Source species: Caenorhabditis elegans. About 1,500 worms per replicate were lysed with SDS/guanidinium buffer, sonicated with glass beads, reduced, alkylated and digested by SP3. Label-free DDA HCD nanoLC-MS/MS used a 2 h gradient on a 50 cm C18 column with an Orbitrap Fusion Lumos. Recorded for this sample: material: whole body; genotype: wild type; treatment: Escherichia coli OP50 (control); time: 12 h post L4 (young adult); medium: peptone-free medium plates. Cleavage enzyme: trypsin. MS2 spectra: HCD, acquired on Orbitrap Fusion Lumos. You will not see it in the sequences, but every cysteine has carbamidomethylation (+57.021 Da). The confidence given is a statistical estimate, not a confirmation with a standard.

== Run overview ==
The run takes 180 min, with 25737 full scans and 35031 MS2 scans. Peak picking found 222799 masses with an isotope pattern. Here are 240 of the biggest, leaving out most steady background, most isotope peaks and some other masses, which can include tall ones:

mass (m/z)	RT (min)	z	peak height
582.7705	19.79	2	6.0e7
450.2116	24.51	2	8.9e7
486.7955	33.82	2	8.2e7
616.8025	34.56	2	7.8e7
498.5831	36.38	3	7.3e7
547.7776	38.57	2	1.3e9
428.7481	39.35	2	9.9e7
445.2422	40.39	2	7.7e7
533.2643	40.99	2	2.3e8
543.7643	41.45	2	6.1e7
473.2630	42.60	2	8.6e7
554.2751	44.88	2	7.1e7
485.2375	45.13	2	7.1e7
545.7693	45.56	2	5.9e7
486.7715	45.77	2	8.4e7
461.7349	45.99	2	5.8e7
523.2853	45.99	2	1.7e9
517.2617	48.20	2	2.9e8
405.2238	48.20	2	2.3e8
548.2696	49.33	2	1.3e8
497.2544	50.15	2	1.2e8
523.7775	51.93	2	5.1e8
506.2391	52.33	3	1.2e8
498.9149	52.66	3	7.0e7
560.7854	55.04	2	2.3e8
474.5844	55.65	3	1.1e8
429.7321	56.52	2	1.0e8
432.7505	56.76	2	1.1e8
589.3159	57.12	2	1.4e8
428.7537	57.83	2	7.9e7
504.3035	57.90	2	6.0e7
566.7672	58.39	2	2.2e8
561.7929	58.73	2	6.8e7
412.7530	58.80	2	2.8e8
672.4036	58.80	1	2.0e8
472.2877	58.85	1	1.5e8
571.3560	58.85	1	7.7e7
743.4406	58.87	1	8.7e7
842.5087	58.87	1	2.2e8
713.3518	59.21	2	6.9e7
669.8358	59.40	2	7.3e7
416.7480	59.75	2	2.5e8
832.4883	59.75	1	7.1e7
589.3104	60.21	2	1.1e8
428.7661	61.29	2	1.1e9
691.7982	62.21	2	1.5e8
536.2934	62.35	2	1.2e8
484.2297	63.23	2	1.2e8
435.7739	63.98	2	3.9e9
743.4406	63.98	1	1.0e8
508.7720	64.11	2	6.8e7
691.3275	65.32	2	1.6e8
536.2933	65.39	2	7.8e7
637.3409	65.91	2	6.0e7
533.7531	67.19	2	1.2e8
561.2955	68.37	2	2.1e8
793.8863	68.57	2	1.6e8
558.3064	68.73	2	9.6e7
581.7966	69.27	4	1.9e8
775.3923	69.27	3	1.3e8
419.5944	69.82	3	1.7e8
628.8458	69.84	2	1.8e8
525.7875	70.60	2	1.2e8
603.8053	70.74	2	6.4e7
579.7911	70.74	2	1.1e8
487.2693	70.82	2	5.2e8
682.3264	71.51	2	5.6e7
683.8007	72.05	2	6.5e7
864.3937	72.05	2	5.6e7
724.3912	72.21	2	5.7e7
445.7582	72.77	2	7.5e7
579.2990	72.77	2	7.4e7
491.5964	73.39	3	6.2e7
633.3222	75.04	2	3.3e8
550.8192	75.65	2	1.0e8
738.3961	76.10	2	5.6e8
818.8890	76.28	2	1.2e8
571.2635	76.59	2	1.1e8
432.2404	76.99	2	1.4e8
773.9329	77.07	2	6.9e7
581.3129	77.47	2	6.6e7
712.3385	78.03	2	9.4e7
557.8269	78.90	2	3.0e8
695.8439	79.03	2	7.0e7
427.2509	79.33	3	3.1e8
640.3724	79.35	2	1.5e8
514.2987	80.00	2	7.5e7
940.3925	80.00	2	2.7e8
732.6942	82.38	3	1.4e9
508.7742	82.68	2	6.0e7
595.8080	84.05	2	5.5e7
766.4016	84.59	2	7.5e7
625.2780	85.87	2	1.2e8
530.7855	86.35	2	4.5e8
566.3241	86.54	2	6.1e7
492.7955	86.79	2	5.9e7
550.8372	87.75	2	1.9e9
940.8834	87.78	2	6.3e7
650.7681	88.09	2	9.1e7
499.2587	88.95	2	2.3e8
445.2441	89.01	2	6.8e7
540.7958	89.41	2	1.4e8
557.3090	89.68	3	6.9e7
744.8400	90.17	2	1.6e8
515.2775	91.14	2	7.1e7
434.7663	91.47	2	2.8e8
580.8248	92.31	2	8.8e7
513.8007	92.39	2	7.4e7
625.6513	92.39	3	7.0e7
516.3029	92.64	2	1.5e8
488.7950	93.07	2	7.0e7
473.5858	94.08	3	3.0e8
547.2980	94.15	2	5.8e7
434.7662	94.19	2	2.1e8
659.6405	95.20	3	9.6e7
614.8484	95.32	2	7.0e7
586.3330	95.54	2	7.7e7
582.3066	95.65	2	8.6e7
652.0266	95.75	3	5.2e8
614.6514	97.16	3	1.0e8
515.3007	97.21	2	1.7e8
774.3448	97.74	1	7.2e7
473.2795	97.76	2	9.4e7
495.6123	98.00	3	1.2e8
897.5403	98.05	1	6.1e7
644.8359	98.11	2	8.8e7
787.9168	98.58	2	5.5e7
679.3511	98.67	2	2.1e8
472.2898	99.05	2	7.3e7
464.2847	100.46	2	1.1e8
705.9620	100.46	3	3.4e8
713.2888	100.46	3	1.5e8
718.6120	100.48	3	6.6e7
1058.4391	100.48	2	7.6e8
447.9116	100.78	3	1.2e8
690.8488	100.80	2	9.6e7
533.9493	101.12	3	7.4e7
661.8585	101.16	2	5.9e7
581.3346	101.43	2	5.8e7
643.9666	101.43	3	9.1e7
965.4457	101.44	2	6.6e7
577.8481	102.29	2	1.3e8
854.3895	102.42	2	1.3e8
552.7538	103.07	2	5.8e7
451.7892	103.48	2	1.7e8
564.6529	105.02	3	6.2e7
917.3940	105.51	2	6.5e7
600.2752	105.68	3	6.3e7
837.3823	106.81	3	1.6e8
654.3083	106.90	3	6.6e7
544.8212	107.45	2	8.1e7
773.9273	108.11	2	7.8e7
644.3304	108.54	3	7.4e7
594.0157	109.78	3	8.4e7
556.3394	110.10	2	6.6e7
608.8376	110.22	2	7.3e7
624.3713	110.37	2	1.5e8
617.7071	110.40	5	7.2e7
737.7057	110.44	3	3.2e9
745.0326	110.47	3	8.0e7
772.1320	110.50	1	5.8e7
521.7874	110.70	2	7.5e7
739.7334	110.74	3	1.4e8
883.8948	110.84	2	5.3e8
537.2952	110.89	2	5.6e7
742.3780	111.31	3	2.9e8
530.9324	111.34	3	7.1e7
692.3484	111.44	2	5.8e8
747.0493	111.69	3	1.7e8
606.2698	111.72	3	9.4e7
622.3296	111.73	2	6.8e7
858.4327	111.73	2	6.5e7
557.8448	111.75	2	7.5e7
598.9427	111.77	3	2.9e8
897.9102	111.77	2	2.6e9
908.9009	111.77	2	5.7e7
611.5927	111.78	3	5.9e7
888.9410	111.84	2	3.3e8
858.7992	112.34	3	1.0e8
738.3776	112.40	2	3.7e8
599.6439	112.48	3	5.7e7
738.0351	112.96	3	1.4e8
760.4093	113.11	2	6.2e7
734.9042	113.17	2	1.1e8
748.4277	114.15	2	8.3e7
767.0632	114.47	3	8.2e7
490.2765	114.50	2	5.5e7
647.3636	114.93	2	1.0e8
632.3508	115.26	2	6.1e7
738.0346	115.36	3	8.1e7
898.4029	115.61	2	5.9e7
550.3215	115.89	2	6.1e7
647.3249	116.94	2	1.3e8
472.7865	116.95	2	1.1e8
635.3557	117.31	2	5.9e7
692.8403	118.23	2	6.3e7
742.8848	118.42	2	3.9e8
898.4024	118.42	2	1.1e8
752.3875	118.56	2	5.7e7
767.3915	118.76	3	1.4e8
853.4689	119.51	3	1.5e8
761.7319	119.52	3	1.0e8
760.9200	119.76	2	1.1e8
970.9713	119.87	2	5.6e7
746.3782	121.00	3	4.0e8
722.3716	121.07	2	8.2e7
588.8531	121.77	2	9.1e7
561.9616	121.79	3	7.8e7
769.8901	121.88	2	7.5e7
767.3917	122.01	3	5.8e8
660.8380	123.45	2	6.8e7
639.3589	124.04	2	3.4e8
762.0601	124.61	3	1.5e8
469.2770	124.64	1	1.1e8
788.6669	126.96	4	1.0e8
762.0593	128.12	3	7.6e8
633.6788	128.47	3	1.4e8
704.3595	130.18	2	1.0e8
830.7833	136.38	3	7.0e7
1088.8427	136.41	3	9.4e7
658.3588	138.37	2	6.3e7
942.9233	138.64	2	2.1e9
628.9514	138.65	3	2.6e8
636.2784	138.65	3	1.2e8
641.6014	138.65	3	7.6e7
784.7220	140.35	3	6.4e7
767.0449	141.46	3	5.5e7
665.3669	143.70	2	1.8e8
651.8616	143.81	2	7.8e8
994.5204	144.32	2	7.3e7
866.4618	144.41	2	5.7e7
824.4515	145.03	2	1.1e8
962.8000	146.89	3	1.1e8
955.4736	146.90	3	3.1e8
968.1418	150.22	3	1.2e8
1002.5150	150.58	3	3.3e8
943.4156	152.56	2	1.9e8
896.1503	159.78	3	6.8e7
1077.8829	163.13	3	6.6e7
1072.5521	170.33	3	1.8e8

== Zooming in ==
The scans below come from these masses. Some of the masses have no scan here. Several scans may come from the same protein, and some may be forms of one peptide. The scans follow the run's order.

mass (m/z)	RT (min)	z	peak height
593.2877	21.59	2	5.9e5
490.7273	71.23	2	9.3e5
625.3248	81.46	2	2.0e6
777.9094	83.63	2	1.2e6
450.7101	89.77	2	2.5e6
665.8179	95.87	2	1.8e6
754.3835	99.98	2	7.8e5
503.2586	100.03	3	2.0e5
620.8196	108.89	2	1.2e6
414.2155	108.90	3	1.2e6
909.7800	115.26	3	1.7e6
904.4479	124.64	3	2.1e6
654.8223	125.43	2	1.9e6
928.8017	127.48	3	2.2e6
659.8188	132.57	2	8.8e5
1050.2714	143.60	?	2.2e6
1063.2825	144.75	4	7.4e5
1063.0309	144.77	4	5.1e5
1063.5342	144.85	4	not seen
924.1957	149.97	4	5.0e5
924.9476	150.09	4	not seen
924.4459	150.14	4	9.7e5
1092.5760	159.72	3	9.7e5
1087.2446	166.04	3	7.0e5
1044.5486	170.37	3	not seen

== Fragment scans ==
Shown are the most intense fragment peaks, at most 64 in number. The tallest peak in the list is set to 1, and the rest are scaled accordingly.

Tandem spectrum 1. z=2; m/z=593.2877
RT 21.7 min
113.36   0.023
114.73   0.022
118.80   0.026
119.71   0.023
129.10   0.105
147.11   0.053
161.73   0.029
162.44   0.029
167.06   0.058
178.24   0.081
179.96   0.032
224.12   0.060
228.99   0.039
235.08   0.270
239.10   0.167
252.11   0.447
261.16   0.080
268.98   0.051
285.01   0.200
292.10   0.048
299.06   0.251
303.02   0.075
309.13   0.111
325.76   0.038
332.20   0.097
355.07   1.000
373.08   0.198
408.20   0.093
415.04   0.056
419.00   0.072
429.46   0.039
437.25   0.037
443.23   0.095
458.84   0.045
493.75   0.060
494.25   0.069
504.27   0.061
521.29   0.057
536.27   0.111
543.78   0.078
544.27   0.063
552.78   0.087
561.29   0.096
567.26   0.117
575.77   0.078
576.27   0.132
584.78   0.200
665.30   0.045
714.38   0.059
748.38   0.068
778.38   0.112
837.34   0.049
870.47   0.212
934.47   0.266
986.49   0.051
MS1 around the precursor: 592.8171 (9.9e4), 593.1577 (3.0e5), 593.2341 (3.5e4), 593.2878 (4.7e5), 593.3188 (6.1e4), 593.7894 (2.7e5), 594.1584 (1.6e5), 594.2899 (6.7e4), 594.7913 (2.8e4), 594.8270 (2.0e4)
Fragment assignments:
- b2, 252.11
- b2-NH3, 235.08
- y9, 934.47
- y9-CH4SO, 870.47
- p-NH3²⁺, 584.78
- y7, 778.38
- y10²⁺, 536.27
- b3, 309.13
- y1-H2O, 129.10
- y3, 332.20
- p-CH4SO²⁺, 561.29
- b4, 408.20
- y2, 261.16
- y10-CH4SO²⁺, 504.27
- a2, 224.12
- y7-CH4SO, 714.38
- b5, 521.29
- y1, 147.11
- b3-NH3, 292.10
- y6, 665.30
Proposed sequence: NHGVIM[+15.9949]ADANK, probability 99%
Source protein: Probable methylmalonate-semialdehyde/malonate-semialdehyde dehydrogenase [acylating], mitochondrial (alh-8, P52713)

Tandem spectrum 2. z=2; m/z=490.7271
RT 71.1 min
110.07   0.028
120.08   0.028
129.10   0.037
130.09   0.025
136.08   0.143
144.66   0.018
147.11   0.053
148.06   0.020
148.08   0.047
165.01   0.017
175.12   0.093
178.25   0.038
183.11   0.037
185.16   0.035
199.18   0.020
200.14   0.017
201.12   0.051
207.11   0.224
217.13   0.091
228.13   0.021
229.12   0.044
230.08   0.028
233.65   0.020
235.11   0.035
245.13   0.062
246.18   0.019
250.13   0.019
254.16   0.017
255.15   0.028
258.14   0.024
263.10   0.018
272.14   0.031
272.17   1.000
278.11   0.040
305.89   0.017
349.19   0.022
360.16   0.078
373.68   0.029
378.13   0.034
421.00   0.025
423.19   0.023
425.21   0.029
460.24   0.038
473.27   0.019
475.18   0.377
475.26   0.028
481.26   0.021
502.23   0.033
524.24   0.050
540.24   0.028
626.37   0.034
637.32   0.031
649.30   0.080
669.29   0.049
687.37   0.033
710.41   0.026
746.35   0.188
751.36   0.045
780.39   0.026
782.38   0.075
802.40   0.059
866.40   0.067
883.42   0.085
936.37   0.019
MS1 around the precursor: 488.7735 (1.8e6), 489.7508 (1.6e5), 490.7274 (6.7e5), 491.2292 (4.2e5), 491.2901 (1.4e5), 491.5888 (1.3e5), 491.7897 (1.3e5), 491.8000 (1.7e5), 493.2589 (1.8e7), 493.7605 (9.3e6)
Fragment assignments:
- y2, 272.17
- internal PFDD, 475.18
- a2, 207.11
- y6, 746.35
- immonium Y, 136.08
- y1, 175.12
- internal PF-CO, 217.13
- y5, 649.30
- internal PFD, 360.16
- internal PF, 245.13
- b2, 235.11
- internal FDD, 378.13
- y4, 502.23
- y6²⁺, 373.68
- y2-NH3, 255.15
- immonium F, 120.08
- internal FD, 263.10
- y2-H2O, 254.16
Proposed sequence: AYPFDDPR, probability 98%
Source protein: NADH dehydrogenase [ubiquinone] 1 beta subcomplex subunit 8, mitochondrial (ndub-8, Q9XWJ5)

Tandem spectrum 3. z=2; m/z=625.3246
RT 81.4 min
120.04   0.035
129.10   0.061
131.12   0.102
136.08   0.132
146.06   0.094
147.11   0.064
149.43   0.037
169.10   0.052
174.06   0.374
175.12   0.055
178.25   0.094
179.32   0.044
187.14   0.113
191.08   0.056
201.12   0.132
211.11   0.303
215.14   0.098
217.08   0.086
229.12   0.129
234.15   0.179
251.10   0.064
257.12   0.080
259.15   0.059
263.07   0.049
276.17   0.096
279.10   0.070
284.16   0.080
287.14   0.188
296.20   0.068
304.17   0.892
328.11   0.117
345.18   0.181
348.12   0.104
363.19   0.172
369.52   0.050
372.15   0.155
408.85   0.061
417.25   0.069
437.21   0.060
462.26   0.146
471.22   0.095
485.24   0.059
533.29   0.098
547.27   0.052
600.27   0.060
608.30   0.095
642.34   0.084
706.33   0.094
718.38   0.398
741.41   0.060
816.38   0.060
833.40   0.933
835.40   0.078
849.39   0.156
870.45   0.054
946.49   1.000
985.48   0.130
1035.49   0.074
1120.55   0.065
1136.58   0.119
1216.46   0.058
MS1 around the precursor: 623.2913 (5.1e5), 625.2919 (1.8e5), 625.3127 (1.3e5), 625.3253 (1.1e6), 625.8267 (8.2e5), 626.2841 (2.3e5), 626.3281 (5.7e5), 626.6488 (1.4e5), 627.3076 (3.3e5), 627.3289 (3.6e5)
Fragment assignments:
- y9, 946.49
- y8, 833.40
- b2, 304.17
- y7, 718.38
- y3-H2O, 345.18
- y2, 234.15
- y3, 363.19
- internal DGQA, 372.15
- y4, 462.26
- internal ID-CO, 201.12
- internal ID, 229.12
- y5, 533.29
- a2, 276.17
- internal ES, 217.08
- internal GQA, 257.12
- b3, 417.25
- y1, 147.11
- y1-H2O, 129.10
- y8-NH3, 816.38
- b8-NH3, 870.45
Proposed sequence: LW[+3.9949]IDGQAVESK, probability 90%
Source protein: Probable methylmalonate-semialdehyde/malonate-semialdehyde dehydrogenase [acylating], mitochondrial (alh-8, P52713)

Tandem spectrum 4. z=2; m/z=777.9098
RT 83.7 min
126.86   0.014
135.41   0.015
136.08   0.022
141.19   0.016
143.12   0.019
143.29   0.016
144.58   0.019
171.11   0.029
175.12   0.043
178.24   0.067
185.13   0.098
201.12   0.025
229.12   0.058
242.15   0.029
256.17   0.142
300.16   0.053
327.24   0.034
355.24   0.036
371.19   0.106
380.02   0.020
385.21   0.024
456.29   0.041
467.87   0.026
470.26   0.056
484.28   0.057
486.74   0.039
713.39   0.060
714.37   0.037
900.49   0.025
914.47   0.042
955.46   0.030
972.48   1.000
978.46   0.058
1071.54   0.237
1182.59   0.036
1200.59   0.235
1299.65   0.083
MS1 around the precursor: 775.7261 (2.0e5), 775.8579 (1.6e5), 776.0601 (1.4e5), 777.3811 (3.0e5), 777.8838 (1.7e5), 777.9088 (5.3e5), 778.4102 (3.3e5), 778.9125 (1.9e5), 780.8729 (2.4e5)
Fragment assignments:
- y8, 972.48
- y9, 1071.54
- y10, 1200.59
- b3, 256.17
- internal EQL, 371.19
- b2, 185.13
- y11, 1299.65
- internal VE, 229.12
- b5, 484.28
- internal AVE, 300.16
- y1, 175.12
- a5, 456.29
- y8²⁺, 486.74
- y10-H2O, 1182.59
- b4, 355.24
- a4, 327.24
- y8-NH3, 955.46
- internal AV, 171.11
- internal QL, 242.15
- internal VE-CO, 201.12
- internal AV-CO, 143.12
Proposed sequence: IAAVEVPSNEQLER, probability 90%
Source protein: CaLponIn-liKe proteins (clik-3, O61848)

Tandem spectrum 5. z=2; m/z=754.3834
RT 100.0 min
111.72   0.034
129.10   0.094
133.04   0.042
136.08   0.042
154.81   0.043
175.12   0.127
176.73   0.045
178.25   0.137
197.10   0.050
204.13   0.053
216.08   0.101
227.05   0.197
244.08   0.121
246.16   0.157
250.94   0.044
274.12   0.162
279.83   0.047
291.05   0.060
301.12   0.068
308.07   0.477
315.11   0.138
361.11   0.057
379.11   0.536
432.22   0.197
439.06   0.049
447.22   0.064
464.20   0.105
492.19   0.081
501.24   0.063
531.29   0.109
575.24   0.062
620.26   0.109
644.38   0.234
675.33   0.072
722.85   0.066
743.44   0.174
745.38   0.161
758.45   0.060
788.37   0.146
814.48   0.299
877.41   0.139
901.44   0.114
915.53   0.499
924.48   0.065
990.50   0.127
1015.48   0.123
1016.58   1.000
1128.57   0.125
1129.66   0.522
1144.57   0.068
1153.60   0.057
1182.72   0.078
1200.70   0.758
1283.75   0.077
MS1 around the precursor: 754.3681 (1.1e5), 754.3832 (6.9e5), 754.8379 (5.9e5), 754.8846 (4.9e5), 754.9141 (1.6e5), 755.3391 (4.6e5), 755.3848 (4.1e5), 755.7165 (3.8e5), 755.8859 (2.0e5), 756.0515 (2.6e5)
Fragment assignments:
- y10, 1016.58
- y12, 1200.70
- b3, 379.11
- y11, 1129.66
- y9, 915.53
- b2, 308.07
- y8, 814.48
- y6, 644.38
- y4, 432.22
- y7, 743.44
- p-H2O²⁺, 745.38
- y2, 246.16
- b3-CH4SO, 315.11
- y1, 175.12
- b2-CH4SO, 244.08
- y5, 531.29
- a4, 464.20
- b4, 492.19
- b5-H2O, 575.24
- a1, 133.04
Proposed sequence: CM[+15.9949]ALTTAVLVGEAR, probability 99%
Source protein: Probable methylmalonate-semialdehyde/malonate-semialdehyde dehydrogenase [acylating], mitochondrial (alh-8, P52713)

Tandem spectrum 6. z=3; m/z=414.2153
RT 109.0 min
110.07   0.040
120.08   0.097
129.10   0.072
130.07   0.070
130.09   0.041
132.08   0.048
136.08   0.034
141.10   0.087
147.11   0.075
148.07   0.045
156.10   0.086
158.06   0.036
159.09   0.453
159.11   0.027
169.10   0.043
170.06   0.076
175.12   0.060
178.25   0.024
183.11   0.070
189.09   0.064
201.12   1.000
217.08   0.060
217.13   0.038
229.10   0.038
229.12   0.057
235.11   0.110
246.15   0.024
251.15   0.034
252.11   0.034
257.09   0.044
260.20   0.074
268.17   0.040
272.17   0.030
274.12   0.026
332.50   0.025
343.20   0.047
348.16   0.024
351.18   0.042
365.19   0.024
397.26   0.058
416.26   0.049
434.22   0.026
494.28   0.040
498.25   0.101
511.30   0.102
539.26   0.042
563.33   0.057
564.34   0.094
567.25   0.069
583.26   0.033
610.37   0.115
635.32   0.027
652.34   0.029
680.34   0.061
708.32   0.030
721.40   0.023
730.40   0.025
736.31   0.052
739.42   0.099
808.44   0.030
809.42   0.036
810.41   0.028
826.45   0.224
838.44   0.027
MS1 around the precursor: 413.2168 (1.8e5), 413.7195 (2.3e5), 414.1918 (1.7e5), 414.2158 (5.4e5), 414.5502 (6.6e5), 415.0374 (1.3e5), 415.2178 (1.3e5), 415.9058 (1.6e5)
Fragment assignments:
- a2, 201.12
- immonium W, 159.09
- y7, 826.45
- y5, 610.37
- y4, 511.30
- y8-NH3²⁺, 498.25
- y6, 739.42
- y1, 147.11
- y2, 260.20
- y1-H2O, 129.10
- internal SE-CO, 189.09
- internal SE, 217.08
- y3, 397.26
- b2, 229.12
- internal VNH, 351.18
- y1-NH3, 130.09
- y4-NH3, 494.28
- immonium H, 110.07
- y7-NH3, 809.42
- internal HL, 251.15
- internal NH, 252.11
- y7-H2O, 808.44
- internal WS, 274.12
- internal NHL, 365.19
- y6-H2O, 721.40
Proposed sequence: DIWSEVNHLK, probability 99%
Source protein: COLlagen structural (col-117, G5EDG6)

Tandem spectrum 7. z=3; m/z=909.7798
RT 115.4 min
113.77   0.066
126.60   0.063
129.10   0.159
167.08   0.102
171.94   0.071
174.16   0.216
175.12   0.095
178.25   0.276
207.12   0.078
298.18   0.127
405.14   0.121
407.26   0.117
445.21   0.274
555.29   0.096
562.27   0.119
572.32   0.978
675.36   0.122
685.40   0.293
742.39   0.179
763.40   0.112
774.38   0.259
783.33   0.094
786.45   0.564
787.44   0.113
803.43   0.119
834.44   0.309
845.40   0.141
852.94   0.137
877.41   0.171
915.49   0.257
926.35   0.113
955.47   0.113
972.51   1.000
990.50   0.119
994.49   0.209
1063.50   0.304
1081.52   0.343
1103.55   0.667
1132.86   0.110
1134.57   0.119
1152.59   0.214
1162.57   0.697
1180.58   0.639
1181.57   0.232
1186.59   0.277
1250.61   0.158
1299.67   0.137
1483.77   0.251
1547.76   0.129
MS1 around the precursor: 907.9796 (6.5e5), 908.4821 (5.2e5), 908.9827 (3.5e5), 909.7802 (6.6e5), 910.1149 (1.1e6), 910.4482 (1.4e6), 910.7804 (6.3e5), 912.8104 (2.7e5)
Fragment assignments:
- y9, 972.51
- y5, 572.32
- b11-H2O, 1162.57
- y10, 1103.55
- b11, 1180.58
- y7, 786.45
- b10, 1081.52
- b8, 834.44
- b10-H2O, 1063.50
- y6, 685.40
- y11-CH4SO, 1186.59
- internal PSLM[+15.9949], 445.21
- y14²⁺, 774.38
- y8, 915.49
- y14-CH4SO, 1483.77
- b9, 994.49
- y14-CH4SO²⁺, 742.39
- y12-CH4SO, 1299.67
- y14, 1547.76
- internal PSL, 298.18
- b7, 763.40
- y5-NH3, 555.29
- y1, 175.12
Proposed sequence: GLQVVEHACSVPSLM[+15.9949]MGETLPNVSR, probability 98%
Source protein: Probable methylmalonate-semialdehyde/malonate-semialdehyde dehydrogenase [acylating], mitochondrial (alh-8, P52713)

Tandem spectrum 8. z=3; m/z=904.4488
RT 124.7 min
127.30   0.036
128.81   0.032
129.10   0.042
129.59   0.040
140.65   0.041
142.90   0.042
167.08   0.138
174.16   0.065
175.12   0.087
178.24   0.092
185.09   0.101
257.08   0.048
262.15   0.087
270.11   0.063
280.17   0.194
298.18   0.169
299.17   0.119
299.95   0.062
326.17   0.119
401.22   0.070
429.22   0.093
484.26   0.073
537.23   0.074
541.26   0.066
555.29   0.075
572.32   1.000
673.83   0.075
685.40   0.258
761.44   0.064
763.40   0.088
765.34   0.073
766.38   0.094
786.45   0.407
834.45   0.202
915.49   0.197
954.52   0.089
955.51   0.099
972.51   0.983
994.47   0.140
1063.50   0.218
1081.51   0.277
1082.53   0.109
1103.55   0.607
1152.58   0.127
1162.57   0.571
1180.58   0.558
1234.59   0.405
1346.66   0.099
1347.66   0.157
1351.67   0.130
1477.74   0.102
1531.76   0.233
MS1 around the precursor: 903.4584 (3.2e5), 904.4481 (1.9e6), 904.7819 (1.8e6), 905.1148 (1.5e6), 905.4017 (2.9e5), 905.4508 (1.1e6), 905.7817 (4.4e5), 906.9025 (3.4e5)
Compared with scan 7, the neutral mass is about 15.99 Da lighter. The peaks in common include that scan's b11, y1, y5, y6, y7, y8, y9 and y10. Moved by the same mass, divided by the ion's charge: that scan's y14 to 1531.76, y14²⁺ to 766.38.
Fragment assignments:
- y5, 572.32
- y9, 972.51
- y10, 1103.55
- b11-H2O, 1162.57
- b11, 1180.58
- y7, 786.45
- y11, 1234.59
- b10, 1081.51
- y6, 685.40
- y14, 1531.76
- b10-H2O, 1063.50
- b8, 834.45
- y8, 915.49
- internal PSL-H2O, 280.17
- internal PSL, 298.18
- y12, 1347.66
- b9, 994.47
- internal PS-H2O, 167.08
- a11, 1152.58
- b3, 299.17
- b14, 1477.74
- internal PS, 185.09
- b13-H2O, 1346.66
- y14²⁺, 766.38
- internal PSLM, 429.22
- b7, 763.40
- y1, 175.12
- y2, 262.15
- y5-NH3, 555.29
- b13-H2O²⁺, 673.83
- b10²⁺, 541.26
Proposed sequence: GLQVVEHACSVPSLMMGETLPNVSR, probability 99%
Source protein: Probable methylmalonate-semialdehyde/malonate-semialdehyde dehydrogenase [acylating], mitochondrial (alh-8, P52713)

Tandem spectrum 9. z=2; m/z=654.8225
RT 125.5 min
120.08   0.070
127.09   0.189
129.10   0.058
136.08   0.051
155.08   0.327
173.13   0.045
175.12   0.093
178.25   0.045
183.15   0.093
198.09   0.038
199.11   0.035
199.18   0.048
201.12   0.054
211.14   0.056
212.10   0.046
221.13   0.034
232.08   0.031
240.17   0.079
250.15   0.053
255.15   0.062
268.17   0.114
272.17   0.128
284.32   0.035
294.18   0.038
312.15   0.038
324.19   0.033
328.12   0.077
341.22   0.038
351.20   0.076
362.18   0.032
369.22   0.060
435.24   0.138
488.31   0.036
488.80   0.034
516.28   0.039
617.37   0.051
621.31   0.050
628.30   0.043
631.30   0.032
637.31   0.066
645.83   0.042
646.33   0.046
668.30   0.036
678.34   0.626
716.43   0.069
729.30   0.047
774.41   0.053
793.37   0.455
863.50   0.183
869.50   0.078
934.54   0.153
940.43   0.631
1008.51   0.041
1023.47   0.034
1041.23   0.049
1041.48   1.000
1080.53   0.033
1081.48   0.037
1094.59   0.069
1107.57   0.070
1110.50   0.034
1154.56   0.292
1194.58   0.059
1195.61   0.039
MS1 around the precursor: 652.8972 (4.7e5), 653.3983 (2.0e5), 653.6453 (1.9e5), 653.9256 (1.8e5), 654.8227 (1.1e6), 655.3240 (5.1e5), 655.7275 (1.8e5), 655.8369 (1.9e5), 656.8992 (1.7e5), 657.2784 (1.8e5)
Fragment assignments:
- y8, 1041.48
- y7, 940.43
- y5, 678.34
- y6, 793.37
- b2, 155.08
- y9, 1154.56
- a2, 127.09
- y3, 435.24
- y2, 272.17
- b3, 268.17
- y1, 175.12
- internal PL-CO, 183.15
- a3, 240.17
- b4-H2O, 351.20
- immonium F, 120.08
- y2-NH3, 255.15
- b4, 369.22
- internal PL, 211.14
- b3-H2O, 250.15
- immonium Y, 136.08
- y4, 621.31
- b5, 516.28
- a4, 341.22
- y8-H2O, 1023.47
Proposed sequence: GPLTFDGWYPR, probability 99%
Source protein: NADH dehydrogenase [ubiquinone] 1 beta subcomplex subunit 8, mitochondrial (ndub-8, Q9XWJ5)

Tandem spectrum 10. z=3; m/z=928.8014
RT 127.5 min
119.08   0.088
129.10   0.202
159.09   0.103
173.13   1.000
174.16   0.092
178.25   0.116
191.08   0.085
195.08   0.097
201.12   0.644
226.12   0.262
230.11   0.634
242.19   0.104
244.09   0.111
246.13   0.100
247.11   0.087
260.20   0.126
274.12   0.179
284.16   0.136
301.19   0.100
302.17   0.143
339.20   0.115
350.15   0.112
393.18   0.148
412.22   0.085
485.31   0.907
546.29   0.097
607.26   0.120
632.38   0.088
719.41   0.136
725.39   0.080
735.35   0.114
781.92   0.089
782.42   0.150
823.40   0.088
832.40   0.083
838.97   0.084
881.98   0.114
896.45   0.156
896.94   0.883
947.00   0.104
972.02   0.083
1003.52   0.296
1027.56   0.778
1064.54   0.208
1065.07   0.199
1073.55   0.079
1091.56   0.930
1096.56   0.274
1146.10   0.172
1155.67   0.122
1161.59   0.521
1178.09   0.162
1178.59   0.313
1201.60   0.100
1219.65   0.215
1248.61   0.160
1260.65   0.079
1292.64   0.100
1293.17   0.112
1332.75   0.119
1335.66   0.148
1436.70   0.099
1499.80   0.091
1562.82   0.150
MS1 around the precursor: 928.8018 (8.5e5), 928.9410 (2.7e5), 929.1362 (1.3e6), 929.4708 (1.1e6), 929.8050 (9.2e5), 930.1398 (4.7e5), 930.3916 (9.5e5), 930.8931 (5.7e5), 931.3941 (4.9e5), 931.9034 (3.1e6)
Fragment assignments:
- a2, 173.13
- y9, 1091.56
- y4, 485.31
- y9-CH4SO, 1027.56
- b2, 201.12
- internal TQ, 230.11
- y19²⁺ iso1, 1178.59
- y17²⁺, 1003.52
- y18²⁺, 1096.56
- internal PQ, 226.12
- y10, 1219.65
- y1-H2O, 129.10
- y19-CH4SO²⁺, 1146.10
- y19²⁺, 1178.09
- y13, 1562.82
- y13²⁺ iso1, 782.42
- internal TQY, 393.18
- b3, 302.17
- b3-H2O, 284.16
- y6, 719.41
- y2, 260.20
- internal PQM[+15.9949]SF, 607.26
- y11, 1332.75
- internal PQL, 339.20
- y15²⁺, 881.98
- internal YW, 350.15
- internal NE, 244.09
- y2-H2O, 242.19
- immonium W, 159.09
- y21²⁺, 1292.64
- y9²⁺, 546.29
- y13²⁺, 781.92
- y5, 632.38
- b4-H2O, 412.22
- y21-CH4SO²⁺, 1260.65
- y9-H2O, 1073.55
Proposed sequence: TVTQYWNESLTELKPQM[+15.9949]SFPQLK, probability 99%
Source protein: Probable methylmalonate-semialdehyde/malonate-semialdehyde dehydrogenase [acylating], mitochondrial (alh-8, P52713)

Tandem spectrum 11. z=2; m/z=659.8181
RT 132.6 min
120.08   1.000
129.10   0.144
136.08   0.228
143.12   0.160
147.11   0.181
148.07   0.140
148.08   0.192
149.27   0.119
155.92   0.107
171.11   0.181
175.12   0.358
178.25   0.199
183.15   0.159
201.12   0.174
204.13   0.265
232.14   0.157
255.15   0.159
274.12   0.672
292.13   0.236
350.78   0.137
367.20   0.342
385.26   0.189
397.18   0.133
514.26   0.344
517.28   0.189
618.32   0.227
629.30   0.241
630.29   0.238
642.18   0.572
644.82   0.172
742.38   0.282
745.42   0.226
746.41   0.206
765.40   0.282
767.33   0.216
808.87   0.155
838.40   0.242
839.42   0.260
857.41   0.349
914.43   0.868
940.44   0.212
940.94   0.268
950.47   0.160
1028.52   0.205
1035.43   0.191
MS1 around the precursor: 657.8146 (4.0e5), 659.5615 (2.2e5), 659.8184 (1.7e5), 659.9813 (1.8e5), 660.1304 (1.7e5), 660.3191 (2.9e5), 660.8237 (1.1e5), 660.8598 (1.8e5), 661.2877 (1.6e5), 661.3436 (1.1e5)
Fragment assignments:
- immonium F, 120.08
- y8, 914.43
- b3-H2O, 274.12
- y7, 857.41
- y4, 514.26
- y3, 367.20
- y6, 742.38
- y2, 204.13
- y5, 629.30
- b3, 292.13
- immonium Y, 136.08
- internal LG, 171.11
- y1, 147.11
- internal LG-CO, 143.12
- y1-H2O, 129.10
Proposed sequence: GSFLGDLN[+0.9840]FYGK, probability 99%
Source protein: Probable methylmalonate-semialdehyde/malonate-semialdehyde dehydrogenase [acylating], mitochondrial (alh-8, P52713)

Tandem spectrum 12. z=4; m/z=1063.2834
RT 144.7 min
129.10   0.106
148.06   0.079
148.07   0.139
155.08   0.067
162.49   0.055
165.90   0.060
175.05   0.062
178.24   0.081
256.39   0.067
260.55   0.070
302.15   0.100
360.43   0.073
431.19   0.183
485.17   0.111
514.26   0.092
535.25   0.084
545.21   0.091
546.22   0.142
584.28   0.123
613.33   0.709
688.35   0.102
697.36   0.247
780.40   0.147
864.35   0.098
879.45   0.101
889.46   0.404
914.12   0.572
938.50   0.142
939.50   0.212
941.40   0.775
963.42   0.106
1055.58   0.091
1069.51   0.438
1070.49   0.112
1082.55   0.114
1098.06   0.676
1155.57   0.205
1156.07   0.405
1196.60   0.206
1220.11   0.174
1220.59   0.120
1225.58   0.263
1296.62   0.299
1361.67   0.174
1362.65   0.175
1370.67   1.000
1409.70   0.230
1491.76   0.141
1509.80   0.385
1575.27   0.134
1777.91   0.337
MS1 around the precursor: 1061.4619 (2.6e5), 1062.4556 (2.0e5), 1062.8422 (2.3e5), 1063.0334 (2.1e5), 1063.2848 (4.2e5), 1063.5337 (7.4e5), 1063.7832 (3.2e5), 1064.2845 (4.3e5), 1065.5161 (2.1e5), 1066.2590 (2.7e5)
Fragment assignments:
- y25²⁺, 1370.67
- y7, 941.40
- b6, 613.33
- y20²⁺, 1098.06
- y25³⁺, 914.12
- y8, 1069.51
- y21²⁺ iso1, 1156.07
- y16²⁺, 889.46
- b15, 1509.80
- y16, 1777.91
- y11, 1296.62
- y10, 1225.58
- b14-NH3²⁺, 697.36
- y12, 1409.70
- b9 iso1, 939.50
- b12, 1196.60
- y21²⁺, 1155.57
- internal PGFE, 431.19
- y22²⁺, 1220.11
- y25-H2O²⁺, 1361.67
- internal PGFEN[+0.9840], 546.22
- b9, 938.50
- b15-H2O, 1491.76
- y29-H2O²⁺, 1575.27
- b11, 1082.55
- internal PGF, 302.15
- b5, 514.26
- y8²⁺, 535.25
- internal PG, 155.08
Proposed sequence: KEGAQVPLDGSNITVPGFEN[+0.9840]GNFVGPTILAGVKPNMTCYR as its M+1 isotope, probability 90%
Source protein: Probable methylmalonate-semialdehyde/malonate-semialdehyde dehydrogenase [acylating], mitochondrial (alh-8, P52713)

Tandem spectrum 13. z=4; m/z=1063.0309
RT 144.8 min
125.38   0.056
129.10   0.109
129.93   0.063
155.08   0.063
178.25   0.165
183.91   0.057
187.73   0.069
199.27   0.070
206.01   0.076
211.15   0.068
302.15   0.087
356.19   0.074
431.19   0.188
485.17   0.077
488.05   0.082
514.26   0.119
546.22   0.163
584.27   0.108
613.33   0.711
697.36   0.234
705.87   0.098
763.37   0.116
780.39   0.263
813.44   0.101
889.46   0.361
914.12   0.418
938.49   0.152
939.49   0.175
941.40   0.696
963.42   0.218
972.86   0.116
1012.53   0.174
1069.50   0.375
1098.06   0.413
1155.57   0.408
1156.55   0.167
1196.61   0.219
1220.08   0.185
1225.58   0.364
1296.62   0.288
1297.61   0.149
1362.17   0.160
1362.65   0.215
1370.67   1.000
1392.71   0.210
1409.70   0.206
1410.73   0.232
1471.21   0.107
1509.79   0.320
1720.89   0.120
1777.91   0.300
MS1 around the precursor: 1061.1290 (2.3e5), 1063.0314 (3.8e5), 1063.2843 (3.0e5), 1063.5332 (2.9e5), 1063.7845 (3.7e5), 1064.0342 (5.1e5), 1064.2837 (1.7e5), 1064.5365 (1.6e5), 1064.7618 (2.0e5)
Fragment assignments:
- y25²⁺, 1370.67
- b6, 613.33
- y7, 941.40
- y25³⁺, 914.12
- y20²⁺, 1098.06
- y21²⁺, 1155.57
- y8, 1069.50
- y10, 1225.58
- y16²⁺, 889.46
- b15, 1509.79
- y16, 1777.91
- y11, 1296.62
- b14-NH3²⁺, 697.36
- b14, 1410.73
- b12, 1196.61
- b14-H2O, 1392.71
- y12, 1409.70
- internal PGFE, 431.19
- y22²⁺, 1220.08
- b9 iso1, 939.49
- y18²⁺, 1012.53
- internal PGFEN[+0.9840], 546.22
- y25-NH3²⁺, 1362.17
- b9, 938.49
- y15, 1720.89
- b5, 514.26
- internal PLDGSN, 584.27
- b14²⁺, 705.87
- internal PGF, 302.15
- internal PL, 211.15
- internal PG, 155.08
Proposed sequence: KEGAQVPLDGSNITVPGFEN[+0.9840]GNFVGPTILAGVKPNMTCYR, probability 85%
Source protein: Probable methylmalonate-semialdehyde/malonate-semialdehyde dehydrogenase [acylating], mitochondrial (alh-8, P52713)

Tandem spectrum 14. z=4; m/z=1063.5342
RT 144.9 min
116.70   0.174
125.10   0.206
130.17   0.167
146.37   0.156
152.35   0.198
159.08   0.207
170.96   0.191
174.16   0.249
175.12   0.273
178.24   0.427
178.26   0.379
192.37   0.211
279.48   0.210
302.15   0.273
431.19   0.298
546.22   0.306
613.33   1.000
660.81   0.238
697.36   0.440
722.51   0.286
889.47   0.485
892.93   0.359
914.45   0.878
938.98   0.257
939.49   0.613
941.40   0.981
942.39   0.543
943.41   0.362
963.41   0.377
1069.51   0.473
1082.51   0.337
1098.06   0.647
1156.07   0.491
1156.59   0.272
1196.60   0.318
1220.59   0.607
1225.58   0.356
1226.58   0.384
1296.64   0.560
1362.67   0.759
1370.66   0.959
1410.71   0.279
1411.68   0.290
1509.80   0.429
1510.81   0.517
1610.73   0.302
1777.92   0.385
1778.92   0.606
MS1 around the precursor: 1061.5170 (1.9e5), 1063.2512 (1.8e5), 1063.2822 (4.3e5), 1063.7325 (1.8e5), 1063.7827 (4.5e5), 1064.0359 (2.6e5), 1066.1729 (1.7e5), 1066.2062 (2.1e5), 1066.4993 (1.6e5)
Fragment assignments:
- b6, 613.33
- y7, 941.40
- y25²⁺, 1370.66
- y20²⁺, 1098.06
- y17²⁺ iso1, 939.49
- y16 iso1, 1778.92
- y11, 1296.64
- b15 iso1, 1510.81
- y16²⁺, 889.47
- y8, 1069.51
- b14-NH3²⁺, 697.36
- b15, 1509.80
- y16, 1777.92
- y10 iso1, 1226.58
- y10, 1225.58
- b12, 1196.60
- internal PGFEN[+0.9840], 546.22
- internal PGFE, 431.19
- b28-H2O²⁺, 1411.68
- b14, 1410.71
- y1, 175.12
- internal PGF, 302.15
- y17²⁺, 938.98
Proposed sequence: KEGAQVPLDGSNITVPGFEN[+0.9840]GNFVGPTILAGVKPNMTCYR as its M+2 isotope, probability 85%
Source protein: Probable methylmalonate-semialdehyde/malonate-semialdehyde dehydrogenase [acylating], mitochondrial (alh-8, P52713)

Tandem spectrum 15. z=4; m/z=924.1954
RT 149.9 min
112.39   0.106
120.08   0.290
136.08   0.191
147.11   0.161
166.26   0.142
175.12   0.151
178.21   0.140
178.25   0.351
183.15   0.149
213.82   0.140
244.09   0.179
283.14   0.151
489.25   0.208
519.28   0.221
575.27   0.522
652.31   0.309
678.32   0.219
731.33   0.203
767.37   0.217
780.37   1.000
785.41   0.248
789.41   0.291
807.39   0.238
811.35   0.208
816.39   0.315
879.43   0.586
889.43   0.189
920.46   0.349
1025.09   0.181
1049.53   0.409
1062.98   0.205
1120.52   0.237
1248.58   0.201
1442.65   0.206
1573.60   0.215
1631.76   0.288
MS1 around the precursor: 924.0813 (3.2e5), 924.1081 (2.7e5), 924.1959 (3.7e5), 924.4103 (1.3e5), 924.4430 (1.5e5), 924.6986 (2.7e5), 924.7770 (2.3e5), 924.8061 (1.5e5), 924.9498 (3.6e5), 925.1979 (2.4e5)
Fragment assignments:
- y9, 920.46
- y16²⁺, 816.39
- y8, 789.41
- immonium F, 120.08
- y16, 1631.76
- y16-H2O²⁺, 807.39
- y11, 1120.52
- y5, 519.28
- y12, 1248.58
- b8-H2O, 889.43
- y1, 147.11
- internal NPA, 283.14
Proposed sequence: TTDFVELTNPATNEVIAM[+15.9949]VPNATQAEMQAAVDSAK, probability 60%
Source protein: Probable methylmalonate-semialdehyde/malonate-semialdehyde dehydrogenase [acylating], mitochondrial (alh-8, P52713), if the peptide is right

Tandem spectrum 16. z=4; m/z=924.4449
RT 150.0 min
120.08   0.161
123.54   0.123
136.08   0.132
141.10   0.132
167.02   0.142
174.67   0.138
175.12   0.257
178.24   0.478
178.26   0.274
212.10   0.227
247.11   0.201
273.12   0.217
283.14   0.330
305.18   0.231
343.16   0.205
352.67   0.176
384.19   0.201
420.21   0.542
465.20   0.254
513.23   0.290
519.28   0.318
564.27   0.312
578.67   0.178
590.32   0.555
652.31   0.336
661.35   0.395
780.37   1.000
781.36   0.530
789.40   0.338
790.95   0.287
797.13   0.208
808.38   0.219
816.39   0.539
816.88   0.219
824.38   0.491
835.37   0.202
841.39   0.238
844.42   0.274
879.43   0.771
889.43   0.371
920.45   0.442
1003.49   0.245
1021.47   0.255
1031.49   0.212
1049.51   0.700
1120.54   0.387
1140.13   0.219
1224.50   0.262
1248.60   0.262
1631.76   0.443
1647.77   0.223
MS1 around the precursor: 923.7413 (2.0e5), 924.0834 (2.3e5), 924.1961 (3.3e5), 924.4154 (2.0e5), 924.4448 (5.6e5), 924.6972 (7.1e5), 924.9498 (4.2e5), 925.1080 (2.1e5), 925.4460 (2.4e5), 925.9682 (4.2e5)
Fragment assignments:
- y10, 1049.51
- y6, 590.32
- y4, 420.21
- y16²⁺, 816.39
- y16, 1631.76
- y9, 920.45
- y7, 661.35
- y11, 1120.54
- b8-H2O, 889.43
- y8, 789.40
- internal NPA, 283.14
- y5, 519.28
- b5, 564.27
- internal PATNE, 513.23
- y12, 1248.60
- b9, 1021.47
- b4, 465.20
- y3, 305.18
- internal NP, 212.10
- y20²⁺, 1031.49
- internal NEV, 343.16
- internal M[+15.9949]V, 247.11
- internal TNPA, 384.19
- immonium F, 120.08
Proposed sequence: TTDFVELTNPATNEVIAM[+15.9949]VPNATQAEMQAAVDSAK as its M+1 isotope, probability 75% / TTDFVELTNP[+15.9949]ATNEVIAMVPNATQAEMQAAVDSAK as its M+1 isotope, probability 5%
Source protein: Probable methylmalonate-semialdehyde/malonate-semialdehyde dehydrogenase [acylating], mitochondrial (alh-8, P52713), if the peptide is right

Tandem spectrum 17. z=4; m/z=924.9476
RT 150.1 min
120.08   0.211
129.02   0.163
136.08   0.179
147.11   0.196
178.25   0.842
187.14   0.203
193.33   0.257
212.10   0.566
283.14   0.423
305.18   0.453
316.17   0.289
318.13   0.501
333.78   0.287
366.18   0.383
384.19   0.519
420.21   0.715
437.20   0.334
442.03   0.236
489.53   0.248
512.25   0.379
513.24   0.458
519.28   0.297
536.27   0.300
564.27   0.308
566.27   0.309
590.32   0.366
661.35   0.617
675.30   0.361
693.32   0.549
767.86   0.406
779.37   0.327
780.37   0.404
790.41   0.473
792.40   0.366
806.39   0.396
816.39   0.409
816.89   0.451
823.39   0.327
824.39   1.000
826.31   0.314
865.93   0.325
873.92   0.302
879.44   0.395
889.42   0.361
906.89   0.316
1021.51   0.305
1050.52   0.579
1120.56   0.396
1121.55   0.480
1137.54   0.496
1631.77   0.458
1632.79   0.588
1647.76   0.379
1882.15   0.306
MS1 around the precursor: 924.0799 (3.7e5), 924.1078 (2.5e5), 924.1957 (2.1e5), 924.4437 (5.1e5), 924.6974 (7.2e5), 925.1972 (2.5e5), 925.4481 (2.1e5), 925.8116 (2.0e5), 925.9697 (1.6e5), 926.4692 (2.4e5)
Fragment assignments:
- y16²⁺, 824.39
- y4, 420.21
- y7, 661.35
- b15, 1632.79
- b6, 693.32
- internal TNPA, 384.19
- b3, 318.13
- internal PATNE, 513.24
- y3, 305.18
- internal NPA, 283.14
- b7, 806.39
- y16, 1647.76
- internal PNATQ, 512.25
- y6, 590.32
- b6-H2O, 675.30
- b8-H2O, 889.42
- b5, 564.27
- b9, 1021.51
- y17²⁺, 873.92
- y5, 519.28
- internal IAM, 316.17
- immonium F, 120.08
- y1, 147.11
Proposed sequence: TTDFVELTNPATNEVIAMVPNATQAEM[+15.9949]QAAVDSAK as its M+3 isotope, probability 60% / TTDFVELTNPATNEVIAM[+15.9949]VPNATQAEMQAAVDSAK as its M+3 isotope, probability 25%
Source protein: Probable methylmalonate-semialdehyde/malonate-semialdehyde dehydrogenase [acylating], mitochondrial (alh-8, P52713)

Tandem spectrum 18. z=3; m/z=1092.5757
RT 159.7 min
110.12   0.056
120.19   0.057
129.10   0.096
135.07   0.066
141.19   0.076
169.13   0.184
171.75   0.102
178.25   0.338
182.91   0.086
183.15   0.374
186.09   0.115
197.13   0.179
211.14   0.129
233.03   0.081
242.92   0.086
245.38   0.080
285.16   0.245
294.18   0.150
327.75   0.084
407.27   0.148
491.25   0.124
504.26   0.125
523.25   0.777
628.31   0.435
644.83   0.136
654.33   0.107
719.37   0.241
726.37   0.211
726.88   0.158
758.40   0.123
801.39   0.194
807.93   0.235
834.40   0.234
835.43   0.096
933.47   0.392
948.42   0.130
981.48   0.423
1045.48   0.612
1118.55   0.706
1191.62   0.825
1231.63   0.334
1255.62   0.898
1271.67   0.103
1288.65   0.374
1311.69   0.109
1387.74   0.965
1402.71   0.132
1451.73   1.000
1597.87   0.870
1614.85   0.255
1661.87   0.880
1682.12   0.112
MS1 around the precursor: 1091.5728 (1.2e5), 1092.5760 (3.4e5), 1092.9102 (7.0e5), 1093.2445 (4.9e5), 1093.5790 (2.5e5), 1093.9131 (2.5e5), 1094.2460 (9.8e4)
Fragment assignments:
- y13, 1451.73
- y13-CH4SO, 1387.74
- y11, 1255.62
- y15, 1661.87
- y15-CH4SO, 1597.87
- y11-CH4SO, 1191.62
- y9²⁺, 523.25
- b10, 1118.55
- y9, 1045.48
- y11²⁺, 628.31
- y9-CH4SO, 981.48
- b8, 933.47
- internal PI-CO, 183.15
- b12, 1288.65
- b11, 1231.63
- b15, 1614.85
- internal VGQ, 285.16
- b6, 719.37
- b15²⁺, 807.93
- b7, 834.40
- y13²⁺, 726.37
- y7, 801.39
- internal VP-CO, 169.13
- internal VP, 197.13
- internal PVP, 294.18
- internal VPIP, 407.27
- b12²⁺, 644.83
- y8, 948.42
- internal PI, 211.14
- b14²⁺, 758.40
- internal GQ, 186.09
- y6, 654.33
Proposed sequence: KFTNEVDVGQIGINVPIPVPLPM[+15.9949]FSFTGSR, probability 90%
Source protein: Probable methylmalonate-semialdehyde/malonate-semialdehyde dehydrogenase [acylating], mitochondrial (alh-8, P52713)

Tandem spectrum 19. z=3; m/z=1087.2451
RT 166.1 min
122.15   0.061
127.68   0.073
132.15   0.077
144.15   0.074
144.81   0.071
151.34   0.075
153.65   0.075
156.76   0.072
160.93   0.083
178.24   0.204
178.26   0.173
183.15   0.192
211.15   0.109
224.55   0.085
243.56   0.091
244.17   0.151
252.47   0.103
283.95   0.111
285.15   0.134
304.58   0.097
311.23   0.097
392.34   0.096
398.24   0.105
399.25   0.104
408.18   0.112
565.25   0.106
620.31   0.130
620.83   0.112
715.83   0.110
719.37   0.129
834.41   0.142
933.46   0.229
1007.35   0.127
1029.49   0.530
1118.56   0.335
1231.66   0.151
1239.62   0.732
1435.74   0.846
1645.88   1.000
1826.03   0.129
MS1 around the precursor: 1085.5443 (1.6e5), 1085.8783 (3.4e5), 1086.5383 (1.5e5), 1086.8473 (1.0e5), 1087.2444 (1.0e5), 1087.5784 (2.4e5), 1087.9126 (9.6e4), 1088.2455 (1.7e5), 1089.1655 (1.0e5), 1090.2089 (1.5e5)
Relative to scan 18, this peptide measures about 15.99 Da lighter. Shared peaks include that scan's b6, b7, b8 and b10. Moved by the same mass: scan 18's y9 to 1029.49, y11 to 1239.62, y13 to 1435.74, y15 to 1645.88.
Fragment assignments:
- y15, 1645.88
- y13, 1435.74
- y11, 1239.62
- y9, 1029.49
- b10, 1118.56
- b8, 933.46
- internal PI-CO, 183.15
- b7, 834.41
- internal VGQ, 285.15
- b5, 620.31
- b6, 719.37
- internal PI, 211.15
- internal VGQI, 398.24
Proposed sequence: KFTNEVDVGQIGINVPIPVPLPMFSFTGSR, probability 90%
Source protein: Probable methylmalonate-semialdehyde/malonate-semialdehyde dehydrogenase [acylating], mitochondrial (alh-8, P52713)

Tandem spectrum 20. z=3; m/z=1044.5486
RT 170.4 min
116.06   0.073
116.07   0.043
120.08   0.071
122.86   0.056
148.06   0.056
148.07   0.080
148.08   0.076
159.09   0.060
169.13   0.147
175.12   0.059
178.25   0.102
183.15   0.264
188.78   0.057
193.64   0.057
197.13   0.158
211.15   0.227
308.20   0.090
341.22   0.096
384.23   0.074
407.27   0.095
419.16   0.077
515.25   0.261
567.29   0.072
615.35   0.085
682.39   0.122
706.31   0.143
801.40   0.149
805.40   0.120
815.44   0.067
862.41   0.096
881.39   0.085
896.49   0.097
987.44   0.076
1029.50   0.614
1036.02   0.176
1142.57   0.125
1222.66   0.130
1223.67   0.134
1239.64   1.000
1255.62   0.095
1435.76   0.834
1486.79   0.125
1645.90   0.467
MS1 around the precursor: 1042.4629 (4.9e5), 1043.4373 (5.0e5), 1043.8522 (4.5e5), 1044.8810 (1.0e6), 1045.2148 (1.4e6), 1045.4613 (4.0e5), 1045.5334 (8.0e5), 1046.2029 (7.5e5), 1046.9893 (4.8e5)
Compared with scan 19, the neutral mass is about 128.09 Da lighter. The peaks in common include that scan's y9, y11, y13 and y15. Shifted by that mass: scan 19's b7 to 706.31 (b6 here).
Fragment assignments:
- y11, 1239.64
- y13, 1435.76
- y9, 1029.50
- y15, 1645.90
- internal PI-CO, 183.15
- y9²⁺, 515.25
- internal PI, 211.15
- y7, 801.40
- b6, 706.31
- y10, 1142.57
- b14, 1486.79
- b7, 805.40
- b8, 862.41
- internal VPIP, 407.27
- internal PIP, 308.20
- internal GINV, 384.23
- immonium F, 120.08
- y1, 175.12
Proposed sequence: FTNEVDVGQIGINVPIPVPLPMFSFTGSR, probability 90%
Source protein: Probable methylmalonate-semialdehyde/malonate-semialdehyde dehydrogenase [acylating], mitochondrial (alh-8, P52713)

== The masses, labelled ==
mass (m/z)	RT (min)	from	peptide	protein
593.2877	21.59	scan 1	NHGVIM[+15.9949]ADANK	alh-8
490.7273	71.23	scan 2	AYPFDDPR	ndub-8
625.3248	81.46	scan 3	LW[+3.9949]IDGQAVESK	alh-8
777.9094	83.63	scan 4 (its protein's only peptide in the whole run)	IAAVEVPSNEQLER	clik-3 (rests on one peptide)
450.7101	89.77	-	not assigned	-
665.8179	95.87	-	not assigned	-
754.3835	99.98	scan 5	CM[+15.9949]ALTTAVLVGEAR	alh-8
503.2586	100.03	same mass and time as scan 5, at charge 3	CM[+15.9949]ALTTAVLVGEAR	alh-8
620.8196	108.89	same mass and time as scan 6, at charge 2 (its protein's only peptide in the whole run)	DIWSEVNHLK	col-117 (rests on one peptide)
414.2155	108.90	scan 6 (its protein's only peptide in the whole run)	DIWSEVNHLK	col-117 (rests on one peptide)
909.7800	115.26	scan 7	GLQVVEHACSVPSLM[+15.9949]MGETLPNVSR	alh-8
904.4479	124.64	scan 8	GLQVVEHACSVPSLMMGETLPNVSR	alh-8
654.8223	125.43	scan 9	GPLTFDGWYPR	ndub-8
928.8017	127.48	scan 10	TVTQYWNESLTELKPQM[+15.9949]SFPQLK	alh-8
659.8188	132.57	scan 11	GSFLGDLN[+0.9840]FYGK	alh-8
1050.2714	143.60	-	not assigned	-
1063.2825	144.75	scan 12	KEGAQVPLDGSNITVPGFEN[+0.9840]GNFVGPTILAGVKPNMTCYR as its M+1 isotope	alh-8
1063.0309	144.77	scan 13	KEGAQVPLDGSNITVPGFEN[+0.9840]GNFVGPTILAGVKPNMTCYR	alh-8
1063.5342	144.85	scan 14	KEGAQVPLDGSNITVPGFEN[+0.9840]GNFVGPTILAGVKPNMTCYR as its M+2 isotope	alh-8
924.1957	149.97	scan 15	TTDFVELTNPATNEVIAM[+15.9949]VPNATQAEMQAAVDSAK (uncertain)	alh-8, if the peptide is right
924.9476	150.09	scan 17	TTDFVELTNPATNEVIAMVPNATQAEM[+15.9949]QAAVDSAK as its M+3 isotope (site uncertain)	alh-8
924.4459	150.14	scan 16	TTDFVELTNPATNEVIAM[+15.9949]VPNATQAEMQAAVDSAK as its M+1 isotope (uncertain)	alh-8, if the peptide is right
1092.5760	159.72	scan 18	KFTNEVDVGQIGINVPIPVPLPM[+15.9949]FSFTGSR	alh-8
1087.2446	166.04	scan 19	KFTNEVDVGQIGINVPIPVPLPMFSFTGSR	alh-8
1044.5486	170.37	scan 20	FTNEVDVGQIGINVPIPVPLPMFSFTGSR	alh-8

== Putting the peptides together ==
- Scans 1, 3, 5, 7, 8, 10, 11, 12, 13, 14, 17, 18, 19 and 20: 10 peptides of Probable methylmalonate-semialdehyde/malonate-semialdehyde dehydrogenase [acylating], mitochondrial (alh-8, P52713). These scans cover residues 32-77, 131-155, 278-288, 307-320, 366-405, 449-490 and 501-523 of its 523 residues. Scans 15 and 16 may belong here too.
- Scans 2 and 9: 2 peptides of NADH dehydrogenase [ubiquinone] 1 beta subcomplex subunit 8, mitochondrial (ndub-8, Q9XWJ5). These scans cover residues 42-52 and 196-203 of its 215 residues.